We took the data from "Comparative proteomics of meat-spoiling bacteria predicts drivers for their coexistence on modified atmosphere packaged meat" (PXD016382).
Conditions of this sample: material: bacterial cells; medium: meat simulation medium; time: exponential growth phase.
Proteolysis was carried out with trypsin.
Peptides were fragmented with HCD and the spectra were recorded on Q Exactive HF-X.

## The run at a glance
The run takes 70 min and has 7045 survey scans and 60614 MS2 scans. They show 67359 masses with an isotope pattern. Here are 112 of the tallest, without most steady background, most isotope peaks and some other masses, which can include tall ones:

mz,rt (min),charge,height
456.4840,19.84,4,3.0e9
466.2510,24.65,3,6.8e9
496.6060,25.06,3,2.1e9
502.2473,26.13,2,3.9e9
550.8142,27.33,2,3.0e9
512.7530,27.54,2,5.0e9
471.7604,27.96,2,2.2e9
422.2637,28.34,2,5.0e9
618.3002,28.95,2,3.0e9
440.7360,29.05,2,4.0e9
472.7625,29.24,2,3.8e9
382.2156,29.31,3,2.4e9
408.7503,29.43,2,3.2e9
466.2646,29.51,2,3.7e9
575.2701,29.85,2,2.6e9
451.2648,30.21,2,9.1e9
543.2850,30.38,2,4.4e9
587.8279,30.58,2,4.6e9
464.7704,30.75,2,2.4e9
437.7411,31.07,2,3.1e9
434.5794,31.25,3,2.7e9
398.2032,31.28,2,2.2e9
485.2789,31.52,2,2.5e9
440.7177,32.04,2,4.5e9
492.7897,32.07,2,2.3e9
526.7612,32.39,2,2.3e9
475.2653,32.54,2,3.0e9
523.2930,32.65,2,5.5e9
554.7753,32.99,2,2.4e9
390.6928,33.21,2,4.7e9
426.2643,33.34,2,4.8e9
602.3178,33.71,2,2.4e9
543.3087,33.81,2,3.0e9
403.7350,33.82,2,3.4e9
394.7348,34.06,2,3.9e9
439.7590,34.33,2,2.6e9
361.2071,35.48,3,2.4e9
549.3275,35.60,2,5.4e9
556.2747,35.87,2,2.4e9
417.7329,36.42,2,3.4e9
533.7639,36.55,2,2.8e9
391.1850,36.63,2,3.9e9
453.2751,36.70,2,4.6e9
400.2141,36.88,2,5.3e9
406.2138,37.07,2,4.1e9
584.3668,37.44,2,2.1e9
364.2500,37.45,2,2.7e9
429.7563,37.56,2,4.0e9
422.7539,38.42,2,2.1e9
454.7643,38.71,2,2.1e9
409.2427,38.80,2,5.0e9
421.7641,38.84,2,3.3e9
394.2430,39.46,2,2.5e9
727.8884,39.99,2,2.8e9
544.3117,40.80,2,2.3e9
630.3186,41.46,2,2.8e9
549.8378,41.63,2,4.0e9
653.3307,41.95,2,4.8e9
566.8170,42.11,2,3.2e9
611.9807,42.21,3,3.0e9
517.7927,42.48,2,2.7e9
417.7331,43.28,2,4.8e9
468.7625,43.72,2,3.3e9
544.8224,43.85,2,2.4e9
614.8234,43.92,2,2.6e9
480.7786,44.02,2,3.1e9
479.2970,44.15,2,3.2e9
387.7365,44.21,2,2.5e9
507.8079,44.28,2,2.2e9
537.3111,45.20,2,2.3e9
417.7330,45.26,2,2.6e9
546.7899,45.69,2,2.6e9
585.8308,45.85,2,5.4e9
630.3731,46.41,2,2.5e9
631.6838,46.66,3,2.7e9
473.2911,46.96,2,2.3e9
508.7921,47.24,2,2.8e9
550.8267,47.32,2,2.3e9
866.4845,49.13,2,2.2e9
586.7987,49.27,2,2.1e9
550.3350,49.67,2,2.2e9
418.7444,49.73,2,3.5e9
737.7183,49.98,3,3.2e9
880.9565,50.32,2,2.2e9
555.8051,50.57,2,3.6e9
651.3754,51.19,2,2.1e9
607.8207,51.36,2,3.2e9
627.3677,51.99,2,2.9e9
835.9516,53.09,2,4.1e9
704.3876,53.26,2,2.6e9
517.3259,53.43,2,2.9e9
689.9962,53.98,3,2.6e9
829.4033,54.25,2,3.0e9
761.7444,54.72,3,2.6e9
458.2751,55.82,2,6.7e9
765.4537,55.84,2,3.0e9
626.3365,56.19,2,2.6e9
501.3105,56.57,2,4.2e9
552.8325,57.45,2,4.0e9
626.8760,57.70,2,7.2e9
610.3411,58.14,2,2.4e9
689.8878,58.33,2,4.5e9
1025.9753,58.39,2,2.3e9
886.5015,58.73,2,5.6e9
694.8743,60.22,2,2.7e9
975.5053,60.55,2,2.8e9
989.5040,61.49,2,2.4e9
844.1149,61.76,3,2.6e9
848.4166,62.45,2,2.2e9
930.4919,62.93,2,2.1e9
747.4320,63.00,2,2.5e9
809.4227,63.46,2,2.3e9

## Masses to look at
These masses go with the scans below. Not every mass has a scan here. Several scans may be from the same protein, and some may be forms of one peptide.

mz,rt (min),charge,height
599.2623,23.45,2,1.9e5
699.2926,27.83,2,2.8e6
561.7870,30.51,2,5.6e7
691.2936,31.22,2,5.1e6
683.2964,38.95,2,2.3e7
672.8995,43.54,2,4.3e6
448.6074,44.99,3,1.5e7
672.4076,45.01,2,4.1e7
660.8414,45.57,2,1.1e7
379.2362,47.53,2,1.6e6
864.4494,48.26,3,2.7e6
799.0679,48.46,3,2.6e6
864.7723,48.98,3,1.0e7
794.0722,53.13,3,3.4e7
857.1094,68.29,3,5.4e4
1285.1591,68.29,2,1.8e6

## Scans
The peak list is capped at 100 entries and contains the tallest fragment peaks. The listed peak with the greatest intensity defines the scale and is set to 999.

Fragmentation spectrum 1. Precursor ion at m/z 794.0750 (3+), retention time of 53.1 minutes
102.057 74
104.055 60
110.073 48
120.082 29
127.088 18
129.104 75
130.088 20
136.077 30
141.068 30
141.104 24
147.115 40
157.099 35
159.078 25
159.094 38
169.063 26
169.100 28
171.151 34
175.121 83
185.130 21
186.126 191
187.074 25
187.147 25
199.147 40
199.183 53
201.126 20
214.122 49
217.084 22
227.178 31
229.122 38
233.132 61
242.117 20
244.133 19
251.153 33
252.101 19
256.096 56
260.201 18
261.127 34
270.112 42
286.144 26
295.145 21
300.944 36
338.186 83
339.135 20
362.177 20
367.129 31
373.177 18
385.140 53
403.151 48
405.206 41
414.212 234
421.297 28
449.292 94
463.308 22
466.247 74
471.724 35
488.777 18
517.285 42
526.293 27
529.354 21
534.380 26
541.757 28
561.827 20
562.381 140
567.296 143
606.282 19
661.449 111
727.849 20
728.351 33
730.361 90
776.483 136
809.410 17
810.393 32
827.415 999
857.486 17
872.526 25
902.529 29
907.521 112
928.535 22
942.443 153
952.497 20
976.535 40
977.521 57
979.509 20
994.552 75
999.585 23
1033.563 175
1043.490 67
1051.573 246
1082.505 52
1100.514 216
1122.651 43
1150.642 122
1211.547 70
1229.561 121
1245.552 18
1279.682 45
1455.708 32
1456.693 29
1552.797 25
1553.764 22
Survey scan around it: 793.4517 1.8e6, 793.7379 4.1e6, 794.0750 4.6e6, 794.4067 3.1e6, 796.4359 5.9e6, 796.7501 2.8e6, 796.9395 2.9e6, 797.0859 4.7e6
Ion assignments: 175.121 -> y(1), 338.186 -> y(2), 466.247 -> y(3), 567.296 -> y(4), 730.361 -> y(5), 827.415 -> y(6), 414.212 -> y(6)^2+, 942.443 -> y(7), 471.724 -> y(7)^2+, 1043.490 -> y(8), 1100.514 -> y(9), 1229.561 -> y(10), 199.147 -> b(2), 449.292 -> b(4), 562.381 -> b(5), 661.449 -> b(6), 776.483 -> b(7), 907.521 -> b(8), 994.552 -> b(9), 1051.573 -> b(10), 526.293 -> b(10)^2+, 1150.642 -> b(11), 1279.682 -> b(12), 1552.797 -> b(15), 809.410 -> y(6)-H2O, 810.393 -> y(6)-NH3, 405.206 -> y(6)-H2O^2+, 1082.505 -> y(9)-H2O, 541.757 -> y(9)-H2O^2+, 1211.547 -> y(10)-H2O, 606.282 -> y(10)-H2O^2+, 976.535 -> b(9)-H2O, 488.777 -> b(9)-H2O^2+, 1033.563 -> b(10)-H2O, 517.285 -> b(10)-H2O^2+, 171.151 -> a(2), 421.297 -> a(4), 534.380 -> a(5), 1122.651 -> a(11), 129.104 -> internal GV-CO, 141.068 -> internal GT-H2O, 157.099 -> internal GV, 159.078 -> internal GT, 169.063 -> internal EG-H2O, 187.074 -> internal EG, 201.126 -> internal VE-CO, 217.084 -> internal TD, 229.122 -> internal VE, 233.132 -> internal PY-CO, 244.133 -> internal SGV, 251.153 -> internal LH, 261.127 -> internal PY, 286.144 -> internal GVE, 362.177 -> internal PYT, 373.177 -> internal SGVE, 403.151 -> internal EGTD, 463.308 -> internal VLHL, 102.057 -> imm(E), 104.055 -> imm(M), 110.073 -> imm(H), 136.077 -> imm(Y)
Rank 1: VVLHLVDMSGVEGTDPYTQYR at M+1
Confidence in the match: 0.99

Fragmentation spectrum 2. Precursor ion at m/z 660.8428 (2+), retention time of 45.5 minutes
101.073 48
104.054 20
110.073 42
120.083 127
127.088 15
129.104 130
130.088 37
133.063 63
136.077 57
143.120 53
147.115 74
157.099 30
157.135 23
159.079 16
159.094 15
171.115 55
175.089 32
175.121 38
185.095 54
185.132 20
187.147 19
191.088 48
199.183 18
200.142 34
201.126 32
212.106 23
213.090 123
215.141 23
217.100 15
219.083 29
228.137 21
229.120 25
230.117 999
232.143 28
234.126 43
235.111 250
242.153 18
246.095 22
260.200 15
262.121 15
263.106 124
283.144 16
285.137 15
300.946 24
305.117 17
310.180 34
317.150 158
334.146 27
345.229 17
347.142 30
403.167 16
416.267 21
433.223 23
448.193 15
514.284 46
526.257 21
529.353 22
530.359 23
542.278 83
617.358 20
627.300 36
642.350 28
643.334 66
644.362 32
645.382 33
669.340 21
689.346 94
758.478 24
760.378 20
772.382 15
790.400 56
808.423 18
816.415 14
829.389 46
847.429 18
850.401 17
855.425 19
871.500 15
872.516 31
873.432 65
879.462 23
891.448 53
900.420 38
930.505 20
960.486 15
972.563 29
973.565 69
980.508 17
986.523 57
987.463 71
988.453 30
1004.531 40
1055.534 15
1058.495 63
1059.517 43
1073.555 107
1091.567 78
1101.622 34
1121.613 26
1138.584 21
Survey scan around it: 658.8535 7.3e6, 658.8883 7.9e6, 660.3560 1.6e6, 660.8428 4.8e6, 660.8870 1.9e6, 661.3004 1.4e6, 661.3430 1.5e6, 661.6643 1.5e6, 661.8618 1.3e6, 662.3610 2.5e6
Ion assignments: 133.063 -> y(1), 230.117 -> y(2), 317.150 -> y(3), 171.115 -> b(2), 242.153 -> b(3), 542.278 -> b(5), 689.346 -> b(6), 790.400 -> b(7), 891.448 -> b(8), 1004.531 -> b(9), 1091.567 -> b(10), 212.106 -> y(2)-H2O, 213.090 -> y(2)-NH3, 772.382 -> b(7)-H2O, 873.432 -> b(8)-H2O, 986.523 -> b(9)-H2O, 1073.555 -> b(10)-H2O, 143.120 -> a(2), 514.284 -> a(5), 157.099 -> internal SP-CO, 185.095 -> internal SP, 187.147 -> internal TL-CO, 201.126 -> internal LS, 215.141 -> internal TL, 235.111 -> internal AY, 285.137 -> internal HF, 110.073 -> imm(H), 120.083 -> imm(F), 136.077 -> imm(Y)
Rank 1: VAAYHFTTLSPN
Confidence in the match: 0.99

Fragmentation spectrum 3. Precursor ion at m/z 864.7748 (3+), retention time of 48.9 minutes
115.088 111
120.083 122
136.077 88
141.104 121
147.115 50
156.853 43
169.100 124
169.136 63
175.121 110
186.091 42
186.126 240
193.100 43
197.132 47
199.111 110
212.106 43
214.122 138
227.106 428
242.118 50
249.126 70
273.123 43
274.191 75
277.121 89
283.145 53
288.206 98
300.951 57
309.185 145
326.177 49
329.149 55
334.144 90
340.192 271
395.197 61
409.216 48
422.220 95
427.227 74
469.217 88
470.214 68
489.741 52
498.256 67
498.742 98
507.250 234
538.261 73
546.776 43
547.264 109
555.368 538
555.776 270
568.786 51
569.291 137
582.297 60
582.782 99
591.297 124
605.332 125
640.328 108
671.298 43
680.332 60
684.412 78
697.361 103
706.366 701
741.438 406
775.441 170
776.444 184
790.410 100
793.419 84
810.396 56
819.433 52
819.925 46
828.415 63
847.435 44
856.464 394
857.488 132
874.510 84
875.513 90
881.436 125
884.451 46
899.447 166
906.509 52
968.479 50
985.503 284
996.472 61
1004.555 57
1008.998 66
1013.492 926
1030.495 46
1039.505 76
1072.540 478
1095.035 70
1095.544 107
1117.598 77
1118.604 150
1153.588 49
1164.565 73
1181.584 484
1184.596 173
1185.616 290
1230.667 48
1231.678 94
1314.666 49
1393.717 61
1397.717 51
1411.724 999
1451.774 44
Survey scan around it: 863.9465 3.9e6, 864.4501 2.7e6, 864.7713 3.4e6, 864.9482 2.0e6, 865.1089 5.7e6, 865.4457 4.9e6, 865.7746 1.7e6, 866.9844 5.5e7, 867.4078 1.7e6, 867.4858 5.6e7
Ion assignments: 175.121 -> y(1), 288.206 -> y(2), 555.368 -> y(5), 684.412 -> y(6), 741.438 -> y(7), 856.464 -> y(8), 985.503 -> y(9), 1072.540 -> y(10), 1185.616 -> y(11), 1314.666 -> y(12), 1411.724 -> y(13), 706.366 -> y(13)^2+, 790.410 -> y(15)^2+, 847.435 -> y(16)^2+, 422.220 -> b(4), 569.291 -> b(5), 640.328 -> b(6), 828.415 -> b(8), 899.447 -> b(9), 1013.492 -> b(10), 507.250 -> b(10)^2+, 555.776 -> b(11)^2+, 1181.584 -> b(12), 591.297 -> b(12)^2+, 968.479 -> y(9)-NH3, 1393.717 -> y(13)-H2O, 697.361 -> y(13)-H2O^2+, 810.396 -> b(8)-H2O, 881.436 -> b(9)-H2O, 996.472 -> b(10)-NH3, 498.742 -> b(10)-NH3^2+, 546.776 -> b(11)-H2O^2+, 547.264 -> b(11)-NH3^2+, 1164.565 -> b(12)-NH3, 582.782 -> b(12)-NH3^2+, 1153.588 -> a(12), 141.104 -> internal PA-CO, 169.100 -> internal PA, 186.091 -> internal AN, 199.111 -> internal PE-CO, 212.106 -> internal NP, 227.106 -> internal PE, 273.123 -> internal SAN, 283.145 -> internal ANP, 340.192 -> internal PEL, 395.197 -> internal PAPE, 427.227 -> internal PELS, 671.298 -> internal PELSEN[+0.9840], 120.083 -> imm(F)
Rank 1: GNIHFATSANPAPELSEN[+0.9840]GEPGIIR
Confidence in the match: 0.99

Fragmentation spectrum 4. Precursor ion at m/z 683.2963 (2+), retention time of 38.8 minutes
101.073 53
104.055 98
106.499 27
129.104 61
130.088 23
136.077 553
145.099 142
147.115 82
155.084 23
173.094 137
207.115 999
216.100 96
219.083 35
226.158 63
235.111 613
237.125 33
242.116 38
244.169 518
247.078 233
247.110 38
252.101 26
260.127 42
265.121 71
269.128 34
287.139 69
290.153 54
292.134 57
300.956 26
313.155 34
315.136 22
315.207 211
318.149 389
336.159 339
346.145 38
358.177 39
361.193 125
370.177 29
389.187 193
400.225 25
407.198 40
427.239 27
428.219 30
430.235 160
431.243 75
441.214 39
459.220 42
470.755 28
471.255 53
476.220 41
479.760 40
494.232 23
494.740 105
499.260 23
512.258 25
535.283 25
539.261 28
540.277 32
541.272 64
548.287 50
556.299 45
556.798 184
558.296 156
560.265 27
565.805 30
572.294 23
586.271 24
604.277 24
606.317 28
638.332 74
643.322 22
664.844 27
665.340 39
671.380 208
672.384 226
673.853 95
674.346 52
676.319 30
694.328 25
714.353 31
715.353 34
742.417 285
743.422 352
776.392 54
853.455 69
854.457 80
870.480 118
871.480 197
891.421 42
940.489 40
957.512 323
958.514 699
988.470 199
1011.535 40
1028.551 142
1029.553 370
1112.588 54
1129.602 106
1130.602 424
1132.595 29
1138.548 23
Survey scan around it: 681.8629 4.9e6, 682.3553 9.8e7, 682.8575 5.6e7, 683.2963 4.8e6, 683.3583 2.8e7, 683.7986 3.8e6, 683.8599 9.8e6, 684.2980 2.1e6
Ion assignments: 147.115 -> y(1), 776.392 -> y(7), 891.421 -> y(8), 988.470 -> y(9), 494.740 -> y(9)^2+, 560.265 -> y(10)^2+, 247.078 -> b(2), 129.104 -> y(1)-H2O, 130.088 -> y(1)-NH3, 219.083 -> a(2), 104.055 -> imm(M)
Rank 1: MDMPDSDENLAK
Confidence in the match: 0.90

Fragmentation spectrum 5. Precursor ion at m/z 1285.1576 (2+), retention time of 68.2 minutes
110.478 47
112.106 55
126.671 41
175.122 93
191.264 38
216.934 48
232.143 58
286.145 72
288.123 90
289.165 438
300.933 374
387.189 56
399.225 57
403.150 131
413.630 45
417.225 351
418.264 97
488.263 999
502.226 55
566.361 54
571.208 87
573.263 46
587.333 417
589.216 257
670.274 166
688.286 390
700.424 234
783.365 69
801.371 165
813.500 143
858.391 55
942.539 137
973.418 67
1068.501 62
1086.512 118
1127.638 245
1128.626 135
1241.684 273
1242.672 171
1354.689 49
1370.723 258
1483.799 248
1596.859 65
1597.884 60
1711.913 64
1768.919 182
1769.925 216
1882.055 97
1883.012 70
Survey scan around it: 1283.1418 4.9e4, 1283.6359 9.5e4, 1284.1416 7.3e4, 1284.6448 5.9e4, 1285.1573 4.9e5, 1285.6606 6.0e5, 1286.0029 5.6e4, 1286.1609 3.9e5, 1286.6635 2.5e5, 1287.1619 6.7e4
Ion assignments: 175.122 -> y(1), 232.143 -> y(2), 289.165 -> y(3), 417.225 -> y(4), 488.263 -> y(5), 587.333 -> y(6), 700.424 -> y(7), 813.500 -> y(8), 942.539 -> y(9), 1127.638 -> y(11), 1241.684 -> y(12), 1370.723 -> y(13), 1483.799 -> y(14), 1711.913 -> y(16), 1768.919 -> y(17), 403.150 -> b(4), 589.216 -> b(6), 688.286 -> b(7), 801.371 -> b(8), 858.391 -> b(9), 973.418 -> b(10), 1086.512 -> b(11), 571.208 -> b(6)-H2O, 670.274 -> b(7)-H2O, 783.365 -> b(8)-H2O, 1068.501 -> b(11)-H2O, 286.145 -> internal GEV, 288.123 -> internal ADT, 387.189 -> internal TGEV, 399.225 -> internal GEVL, 1769.925 -> y(17) 13C
Rank 1: DADTGEVLGDLLENGQELLVAQGGR
Confidence in the match: 0.99

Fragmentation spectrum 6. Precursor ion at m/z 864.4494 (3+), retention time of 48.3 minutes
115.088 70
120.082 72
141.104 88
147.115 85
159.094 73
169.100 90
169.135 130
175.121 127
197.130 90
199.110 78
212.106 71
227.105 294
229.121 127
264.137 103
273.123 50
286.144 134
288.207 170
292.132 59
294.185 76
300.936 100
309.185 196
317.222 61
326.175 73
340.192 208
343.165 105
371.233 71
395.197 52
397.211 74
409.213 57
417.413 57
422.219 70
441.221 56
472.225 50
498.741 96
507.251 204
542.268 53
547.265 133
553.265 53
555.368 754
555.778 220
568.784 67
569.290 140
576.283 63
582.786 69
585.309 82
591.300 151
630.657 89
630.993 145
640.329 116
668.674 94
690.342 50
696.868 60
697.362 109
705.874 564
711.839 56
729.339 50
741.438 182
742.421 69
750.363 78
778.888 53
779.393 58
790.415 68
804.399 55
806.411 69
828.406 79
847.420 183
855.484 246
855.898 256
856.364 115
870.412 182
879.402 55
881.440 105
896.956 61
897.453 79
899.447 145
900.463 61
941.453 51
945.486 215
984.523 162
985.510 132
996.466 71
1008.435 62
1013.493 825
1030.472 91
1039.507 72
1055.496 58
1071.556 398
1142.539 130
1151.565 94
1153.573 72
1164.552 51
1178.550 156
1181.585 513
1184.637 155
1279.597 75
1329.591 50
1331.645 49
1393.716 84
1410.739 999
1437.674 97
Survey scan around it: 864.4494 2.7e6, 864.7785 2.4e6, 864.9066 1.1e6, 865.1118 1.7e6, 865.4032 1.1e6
Compared with scan 3, the neutral mass is about 0.98 Da lighter. Recurring here: that scan's b(10)^2+, b(11)^2+, b(12), b(12)^2+, y(1), y(2), y(5) and y(7). Moved by the same mass: that scan's y(8) to 855.484, y(9) to 984.523, y(10) to 1071.556, y(11) to 1184.637, y(13) to 1410.739.
Ion assignments: 175.121 -> y(1), 288.207 -> y(2), 555.368 -> y(5), 741.438 -> y(7), 855.484 -> y(8), 984.523 -> y(9), 1071.556 -> y(10), 1184.637 -> y(11), 1410.739 -> y(13), 705.874 -> y(13)^2+, 422.219 -> b(4), 569.290 -> b(5), 640.329 -> b(6), 828.406 -> b(8), 899.447 -> b(9), 1013.493 -> b(10), 507.251 -> b(10)^2+, 555.778 -> b(11)^2+, 1181.585 -> b(12), 591.300 -> b(12)^2+, 804.399 -> b(16)^2+, 1393.716 -> y(13)-NH3, 696.868 -> y(13)-H2O^2+, 697.362 -> y(13)-NH3^2+, 881.440 -> b(9)-H2O, 441.221 -> b(9)-H2O^2+, 996.466 -> b(10)-NH3, 498.741 -> b(10)-NH3^2+, 547.265 -> b(11)-NH3^2+, 1164.552 -> b(12)-NH3, 582.786 -> b(12)-NH3^2+, 141.104 -> internal PA-CO, 169.100 -> internal PA, 199.110 -> internal PE-CO, 212.106 -> internal NP, 227.105 -> internal PE, 273.123 -> internal SAN, 340.192 -> internal PEL, 395.197 -> internal PAPE, 397.211 -> internal EPGI, 120.082 -> imm(F)
Rank 1: GNIHFATSANPAPELSENGEPGIIR
Confidence in the match: 0.90
Likely co-fragmented peptide: IDGLWSNAPYTM[+15.9949]SGAK, 2+, precursor 863.92. Ions: 147.115 -> y(1), 229.121 -> b(2), 286.144 -> b(3), 585.309 -> b(5), 870.412 -> y(8), 941.453 -> y(9), 1055.496 -> y(10)

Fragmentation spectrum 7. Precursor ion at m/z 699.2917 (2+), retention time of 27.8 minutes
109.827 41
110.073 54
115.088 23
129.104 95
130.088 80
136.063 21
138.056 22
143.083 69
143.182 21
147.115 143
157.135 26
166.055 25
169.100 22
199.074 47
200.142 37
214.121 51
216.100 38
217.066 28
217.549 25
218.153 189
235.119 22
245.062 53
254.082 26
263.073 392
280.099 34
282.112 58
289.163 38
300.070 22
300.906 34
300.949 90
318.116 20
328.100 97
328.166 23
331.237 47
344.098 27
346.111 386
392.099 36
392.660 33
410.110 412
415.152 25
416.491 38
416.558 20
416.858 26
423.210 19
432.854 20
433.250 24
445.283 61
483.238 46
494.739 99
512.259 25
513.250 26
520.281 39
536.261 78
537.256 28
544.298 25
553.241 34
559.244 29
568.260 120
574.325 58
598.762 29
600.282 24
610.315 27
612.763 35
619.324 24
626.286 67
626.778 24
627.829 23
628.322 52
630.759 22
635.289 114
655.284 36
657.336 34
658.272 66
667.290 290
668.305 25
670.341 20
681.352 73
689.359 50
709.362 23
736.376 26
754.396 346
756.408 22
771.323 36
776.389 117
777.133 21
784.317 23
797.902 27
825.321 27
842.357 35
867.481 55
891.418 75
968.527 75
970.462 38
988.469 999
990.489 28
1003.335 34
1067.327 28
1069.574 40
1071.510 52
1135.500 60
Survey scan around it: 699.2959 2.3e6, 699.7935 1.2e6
Relative to scan 4, this peptide measures about 31.99 Da heavier. The peaks in common include scan 4's y(1), y(7), y(8), y(9) and y(9)^2+.
Ion assignments: 147.115 -> y(1), 218.153 -> y(2), 331.237 -> y(3), 445.283 -> y(4), 574.325 -> y(5), 689.359 -> y(6), 776.389 -> y(7), 891.418 -> y(8), 988.469 -> y(9), 494.739 -> y(9)^2+, 1135.500 -> y(10), 568.260 -> y(10)^2+, 263.073 -> b(2), 410.110 -> b(3), 129.104 -> y(1)-H2O, 130.088 -> y(1)-NH3, 200.142 -> y(2)-H2O, 970.462 -> y(9)-H2O, 1071.510 -> y(10)-CH4SO, 536.261 -> y(10)-CH4SO^2+, 559.244 -> y(10)-H2O^2+, 199.074 -> b(2)-CH4SO, 245.062 -> b(2)-H2O, 346.111 -> b(3)-CH4SO, 392.099 -> b(3)-H2O, 667.290 -> precursor-CH4SO^2+, 415.152 -> internal PDSD
Rank 1: M[+15.9949]DM[+15.9949]PDSDENLAK
Confidence in the match: 0.99

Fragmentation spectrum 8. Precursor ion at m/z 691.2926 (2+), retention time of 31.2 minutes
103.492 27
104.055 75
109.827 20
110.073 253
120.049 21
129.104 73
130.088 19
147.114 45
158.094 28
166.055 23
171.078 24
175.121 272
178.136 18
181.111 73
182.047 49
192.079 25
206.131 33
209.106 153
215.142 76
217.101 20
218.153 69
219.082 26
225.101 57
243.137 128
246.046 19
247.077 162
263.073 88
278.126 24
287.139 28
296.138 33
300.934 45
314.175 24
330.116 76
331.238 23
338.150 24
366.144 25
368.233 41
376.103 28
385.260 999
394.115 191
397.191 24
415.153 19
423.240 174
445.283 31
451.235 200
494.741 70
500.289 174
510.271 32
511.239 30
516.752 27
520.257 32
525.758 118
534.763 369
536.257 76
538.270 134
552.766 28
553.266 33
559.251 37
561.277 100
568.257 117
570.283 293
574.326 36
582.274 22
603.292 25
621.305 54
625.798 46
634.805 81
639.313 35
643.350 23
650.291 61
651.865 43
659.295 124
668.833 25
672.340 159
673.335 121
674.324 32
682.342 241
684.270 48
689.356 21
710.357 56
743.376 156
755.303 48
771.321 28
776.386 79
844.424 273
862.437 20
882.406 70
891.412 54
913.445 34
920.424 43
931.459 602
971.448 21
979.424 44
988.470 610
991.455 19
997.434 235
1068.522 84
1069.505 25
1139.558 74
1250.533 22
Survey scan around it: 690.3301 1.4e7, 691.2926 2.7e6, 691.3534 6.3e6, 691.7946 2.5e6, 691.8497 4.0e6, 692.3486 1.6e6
Against scan 7, this peptide measures about 16.00 Da lighter. Shared peaks include that scan's y(4), y(5), y(6), y(7), y(8), y(9), y(9)^2+ and y(10)^2+. Shifted by that mass: scan 7's b(2) to 247.077, b(3) to 394.115.
Ion assignments: 147.114 -> y(1), 218.153 -> y(2), 331.238 -> y(3), 445.283 -> y(4), 574.326 -> y(5), 689.356 -> y(6), 776.386 -> y(7), 891.412 -> y(8), 988.470 -> y(9), 494.741 -> y(9)^2+, 568.257 -> y(10)^2+, 1250.533 -> y(11), 247.077 -> b(2), 394.115 -> b(3), 129.104 -> y(1)-H2O, 130.088 -> y(1)-NH3, 971.448 -> y(9)-NH3, 536.257 -> y(10)-CH4SO^2+, 559.251 -> y(10)-H2O^2+, 330.116 -> b(3)-CH4SO, 376.103 -> b(3)-H2O, 219.082 -> a(2), 659.295 -> precursor-CH4SO^2+, 104.055 -> imm(M)
Rank 1: MDM[+15.9949]PDSDENLAK
Confidence in the match: 0.98

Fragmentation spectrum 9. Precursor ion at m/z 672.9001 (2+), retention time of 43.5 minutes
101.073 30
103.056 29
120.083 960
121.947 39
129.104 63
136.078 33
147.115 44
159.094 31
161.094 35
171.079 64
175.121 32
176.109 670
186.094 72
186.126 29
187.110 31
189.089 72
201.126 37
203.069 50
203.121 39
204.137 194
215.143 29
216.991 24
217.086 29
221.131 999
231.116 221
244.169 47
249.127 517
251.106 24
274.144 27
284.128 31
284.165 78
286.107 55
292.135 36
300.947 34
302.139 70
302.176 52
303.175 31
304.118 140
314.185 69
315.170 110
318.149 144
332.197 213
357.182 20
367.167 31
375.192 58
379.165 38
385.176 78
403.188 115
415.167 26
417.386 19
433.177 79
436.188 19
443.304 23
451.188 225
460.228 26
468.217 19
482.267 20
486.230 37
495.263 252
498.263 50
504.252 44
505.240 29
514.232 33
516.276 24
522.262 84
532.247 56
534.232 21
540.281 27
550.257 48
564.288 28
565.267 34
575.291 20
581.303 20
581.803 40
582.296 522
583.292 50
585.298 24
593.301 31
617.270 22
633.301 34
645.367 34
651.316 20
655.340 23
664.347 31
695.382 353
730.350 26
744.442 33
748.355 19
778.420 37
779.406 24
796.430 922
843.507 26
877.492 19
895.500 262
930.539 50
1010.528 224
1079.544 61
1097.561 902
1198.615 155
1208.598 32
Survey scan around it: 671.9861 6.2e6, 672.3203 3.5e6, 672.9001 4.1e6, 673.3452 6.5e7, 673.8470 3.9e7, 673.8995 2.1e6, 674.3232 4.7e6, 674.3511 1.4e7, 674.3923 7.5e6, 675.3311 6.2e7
Ion assignments: 147.115 -> y(1), 244.169 -> y(2), 443.304 -> y(4), 645.367 -> y(6), 744.442 -> y(7), 843.507 -> y(8), 930.539 -> y(9), 189.089 -> b(2), 302.176 -> b(3), 129.104 -> y(1)-H2O, 314.185 -> y(6)-H2O^2+, 171.079 -> b(2)-H2O, 284.165 -> b(3)-H2O, 161.094 -> a(2)
Rank 1: STLLSVVSN[+0.9840]AKPK
Confidence in the match: 0.45

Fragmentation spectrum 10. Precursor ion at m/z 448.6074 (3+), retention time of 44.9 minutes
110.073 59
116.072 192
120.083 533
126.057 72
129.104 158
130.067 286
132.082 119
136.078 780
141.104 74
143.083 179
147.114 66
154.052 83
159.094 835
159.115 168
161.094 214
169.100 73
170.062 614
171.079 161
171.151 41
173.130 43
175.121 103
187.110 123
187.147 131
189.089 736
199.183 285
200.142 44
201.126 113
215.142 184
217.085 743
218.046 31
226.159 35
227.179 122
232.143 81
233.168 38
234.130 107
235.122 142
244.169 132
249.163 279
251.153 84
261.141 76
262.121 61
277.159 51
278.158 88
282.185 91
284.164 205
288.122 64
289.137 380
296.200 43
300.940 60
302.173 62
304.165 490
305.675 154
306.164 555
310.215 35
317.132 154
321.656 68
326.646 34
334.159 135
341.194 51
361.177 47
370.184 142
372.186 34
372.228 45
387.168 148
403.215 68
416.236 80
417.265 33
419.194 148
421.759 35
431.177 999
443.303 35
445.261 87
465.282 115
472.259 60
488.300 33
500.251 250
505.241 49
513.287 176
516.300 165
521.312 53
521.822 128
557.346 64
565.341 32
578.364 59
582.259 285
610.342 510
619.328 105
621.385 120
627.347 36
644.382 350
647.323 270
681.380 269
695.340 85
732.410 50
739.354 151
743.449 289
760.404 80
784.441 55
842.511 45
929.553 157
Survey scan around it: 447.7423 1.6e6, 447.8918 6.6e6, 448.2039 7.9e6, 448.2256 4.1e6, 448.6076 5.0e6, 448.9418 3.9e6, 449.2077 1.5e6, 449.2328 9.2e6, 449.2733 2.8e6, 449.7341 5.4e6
Ion assignments: 147.114 -> y(1), 244.169 -> y(2), 443.303 -> y(4), 557.346 -> y(5), 644.382 -> y(6), 743.449 -> y(7), 372.228 -> y(7)^2+, 842.511 -> y(8), 421.759 -> y(8)^2+, 929.553 -> y(9), 465.282 -> y(9)^2+, 521.822 -> y(10)^2+, 578.364 -> y(11)^2+, 189.089 -> b(2), 302.173 -> b(3), 129.104 -> y(1)-H2O, 226.159 -> y(2)-H2O, 627.347 -> y(6)-NH3, 171.079 -> b(2)-H2O, 284.164 -> b(3)-H2O, 161.094 -> a(2)
Rank 1: STLLSVVSNAKPK
Confidence in the match: 0.99
Likely co-fragmented peptide: DRDIFLYDER, 3+, precursor 447.89. Ions: 175.121 -> y(1), 304.165 -> y(2), 387.168 -> b(3), 419.194 -> y(3), 500.251 -> b(4), 582.259 -> y(4), 647.323 -> b(5), 695.340 -> y(5), 760.404 -> b(6)

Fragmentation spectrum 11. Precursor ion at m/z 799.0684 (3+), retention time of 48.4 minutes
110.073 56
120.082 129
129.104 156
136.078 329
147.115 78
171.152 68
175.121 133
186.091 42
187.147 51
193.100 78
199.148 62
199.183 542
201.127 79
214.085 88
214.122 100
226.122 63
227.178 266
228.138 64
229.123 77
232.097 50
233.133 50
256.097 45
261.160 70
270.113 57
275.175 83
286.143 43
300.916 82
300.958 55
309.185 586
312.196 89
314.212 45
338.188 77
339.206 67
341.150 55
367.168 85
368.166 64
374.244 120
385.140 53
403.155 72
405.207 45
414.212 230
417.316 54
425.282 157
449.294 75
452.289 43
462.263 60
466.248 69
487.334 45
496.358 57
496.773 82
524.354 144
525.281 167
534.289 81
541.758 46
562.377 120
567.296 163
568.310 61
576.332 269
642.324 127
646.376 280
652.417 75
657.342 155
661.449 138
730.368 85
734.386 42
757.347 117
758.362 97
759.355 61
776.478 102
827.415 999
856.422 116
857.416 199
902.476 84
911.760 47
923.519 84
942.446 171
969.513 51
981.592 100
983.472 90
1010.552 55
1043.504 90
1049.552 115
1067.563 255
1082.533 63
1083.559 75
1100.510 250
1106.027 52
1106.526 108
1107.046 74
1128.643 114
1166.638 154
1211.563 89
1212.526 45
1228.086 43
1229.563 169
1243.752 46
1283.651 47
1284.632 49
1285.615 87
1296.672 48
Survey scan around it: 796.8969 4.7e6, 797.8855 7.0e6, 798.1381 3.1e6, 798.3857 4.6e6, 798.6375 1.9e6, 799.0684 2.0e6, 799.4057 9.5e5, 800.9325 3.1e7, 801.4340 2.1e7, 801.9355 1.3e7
Ion assignments: 175.121 -> y(1), 338.188 -> y(2), 466.248 -> y(3), 567.296 -> y(4), 730.368 -> y(5), 827.415 -> y(6), 414.212 -> y(6)^2+, 942.446 -> y(7), 1043.504 -> y(8), 1100.510 -> y(9), 1229.563 -> y(10), 199.148 -> b(2), 449.294 -> b(4), 562.377 -> b(5), 661.449 -> b(6), 776.478 -> b(7), 923.519 -> b(8), 462.263 -> b(8)^2+, 1010.552 -> b(9), 1067.563 -> b(10), 534.289 -> b(10)^2+, 1166.638 -> b(11), 405.207 -> y(6)-H2O^2+, 541.758 -> y(9)-H2O^2+, 1211.563 -> y(10)-H2O, 1212.526 -> y(10)-NH3, 496.773 -> b(9)-H2O^2+, 1049.552 -> b(10)-H2O, 525.281 -> b(10)-H2O^2+, 171.152 -> a(2), 286.143 -> internal GVE, 110.073 -> imm(H), 136.078 -> imm(Y)
Rank 1: VVLHLVDM[+15.9949]SGVEGTDPYTQYR
Confidence in the match: 0.99

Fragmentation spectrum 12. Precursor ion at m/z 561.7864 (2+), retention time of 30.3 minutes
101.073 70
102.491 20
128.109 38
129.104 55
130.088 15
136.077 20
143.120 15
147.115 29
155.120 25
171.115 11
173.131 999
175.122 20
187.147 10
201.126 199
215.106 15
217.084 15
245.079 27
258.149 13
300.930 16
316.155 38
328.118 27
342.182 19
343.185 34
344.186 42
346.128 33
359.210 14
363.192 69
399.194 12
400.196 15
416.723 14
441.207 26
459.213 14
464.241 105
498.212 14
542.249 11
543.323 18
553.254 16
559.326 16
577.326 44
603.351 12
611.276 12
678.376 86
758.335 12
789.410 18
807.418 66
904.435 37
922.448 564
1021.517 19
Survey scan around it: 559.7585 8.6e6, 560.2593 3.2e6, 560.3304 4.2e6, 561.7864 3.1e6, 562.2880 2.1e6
Ion assignments: 147.115 -> y(1), 363.192 -> y(3), 464.241 -> y(4), 577.326 -> y(5), 678.376 -> y(6), 807.418 -> y(7), 922.448 -> y(8), 1021.517 -> y(9), 201.126 -> b(2), 316.155 -> b(3), 129.104 -> y(1)-H2O, 130.088 -> y(1)-NH3, 258.149 -> y(2)-H2O, 789.410 -> y(7)-H2O, 904.435 -> y(8)-H2O, 173.131 -> a(2), 215.106 -> internal VD, 217.084 -> internal SE, 245.079 -> internal DE, 328.118 -> internal DET-H2O, 344.186 -> internal ETI, 346.128 -> internal DET, 459.213 -> internal DETI
Rank 1: TVDETITSEK
Confidence in the match: 0.99

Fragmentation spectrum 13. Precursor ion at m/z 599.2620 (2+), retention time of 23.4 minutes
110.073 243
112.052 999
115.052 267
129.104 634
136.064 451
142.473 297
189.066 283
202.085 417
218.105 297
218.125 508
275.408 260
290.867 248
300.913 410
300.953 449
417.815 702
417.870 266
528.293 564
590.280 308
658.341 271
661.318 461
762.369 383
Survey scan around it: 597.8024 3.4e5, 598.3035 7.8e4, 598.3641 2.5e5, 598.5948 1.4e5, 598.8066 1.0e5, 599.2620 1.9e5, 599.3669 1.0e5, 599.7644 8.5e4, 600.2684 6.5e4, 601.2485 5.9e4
Ion assignments: no assignments
Rank 1: no reliable match

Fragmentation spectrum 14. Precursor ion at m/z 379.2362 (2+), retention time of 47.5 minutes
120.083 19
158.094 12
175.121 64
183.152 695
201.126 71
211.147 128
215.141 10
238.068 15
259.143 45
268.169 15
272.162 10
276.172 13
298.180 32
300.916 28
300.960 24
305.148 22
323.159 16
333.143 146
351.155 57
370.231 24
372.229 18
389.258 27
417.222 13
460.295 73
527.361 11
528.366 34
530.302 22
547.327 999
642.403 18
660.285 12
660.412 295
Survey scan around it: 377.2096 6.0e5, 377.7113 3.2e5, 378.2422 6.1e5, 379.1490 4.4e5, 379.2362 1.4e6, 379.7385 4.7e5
Ion assignments: 175.121 -> y(1), 276.172 -> y(2), 389.258 -> y(3), 460.295 -> y(4), 547.327 -> y(5), 660.412 -> y(6), 211.147 -> b(2), 298.180 -> b(3), 158.094 -> y(1)-NH3, 259.143 -> y(2)-NH3, 372.229 -> y(3)-NH3, 530.302 -> y(5)-NH3, 642.403 -> y(6)-H2O, 183.152 -> a(2), 370.231 -> precursor-H2O^2+, 201.126 -> internal IS, 215.141 -> internal LT, 272.162 -> internal ISA
Rank 1: PISALTR
Confidence in the match: 0.99

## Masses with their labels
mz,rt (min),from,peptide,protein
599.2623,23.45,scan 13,unknown,-
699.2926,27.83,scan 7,M[+15.9949]DM[+15.9949]PDSDENLAK,obgE
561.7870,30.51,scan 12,TVDETITSEK,obgE
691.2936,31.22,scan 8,MDM[+15.9949]PDSDENLAK,obgE
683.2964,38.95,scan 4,MDMPDSDENLAK,obgE
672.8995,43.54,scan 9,STLLSVVSN[+0.9840]AKPK (only a guess),"obgE, if the peptide is right"
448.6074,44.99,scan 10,STLLSVVSNAKPK,obgE
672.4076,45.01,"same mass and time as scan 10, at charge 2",STLLSVVSNAKPK,obgE
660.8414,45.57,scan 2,VAAYHFTTLSPN,obgE
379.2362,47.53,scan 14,PISALTR,obgE
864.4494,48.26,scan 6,GNIHFATSANPAPELSENGEPGIIR,obgE
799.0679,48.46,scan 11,VVLHLVDM[+15.9949]SGVEGTDPYTQYR,obgE
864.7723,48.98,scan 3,GNIHFATSANPAPELSEN[+0.9840]GEPGIIR,obgE
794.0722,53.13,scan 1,VVLHLVDMSGVEGTDPYTQYR at M+1,obgE
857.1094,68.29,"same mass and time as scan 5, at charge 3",DADTGEVLGDLLENGQELLVAQGGR,obgE
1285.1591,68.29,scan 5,DADTGEVLGDLLENGQELLVAQGGR,obgE

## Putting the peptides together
- Scans 1, 2, 3, 4, 5, 6, 7, 8, 10, 11, 12 and 14: 8 peptides of GTPase Obg (obgE, A0AB35G1U7). These scans cover residues 98-122, 126-150, 173-197, 240-260, 285-296, 315-321 and 346-355 of its 439 residues. Scan 9 may belong here too.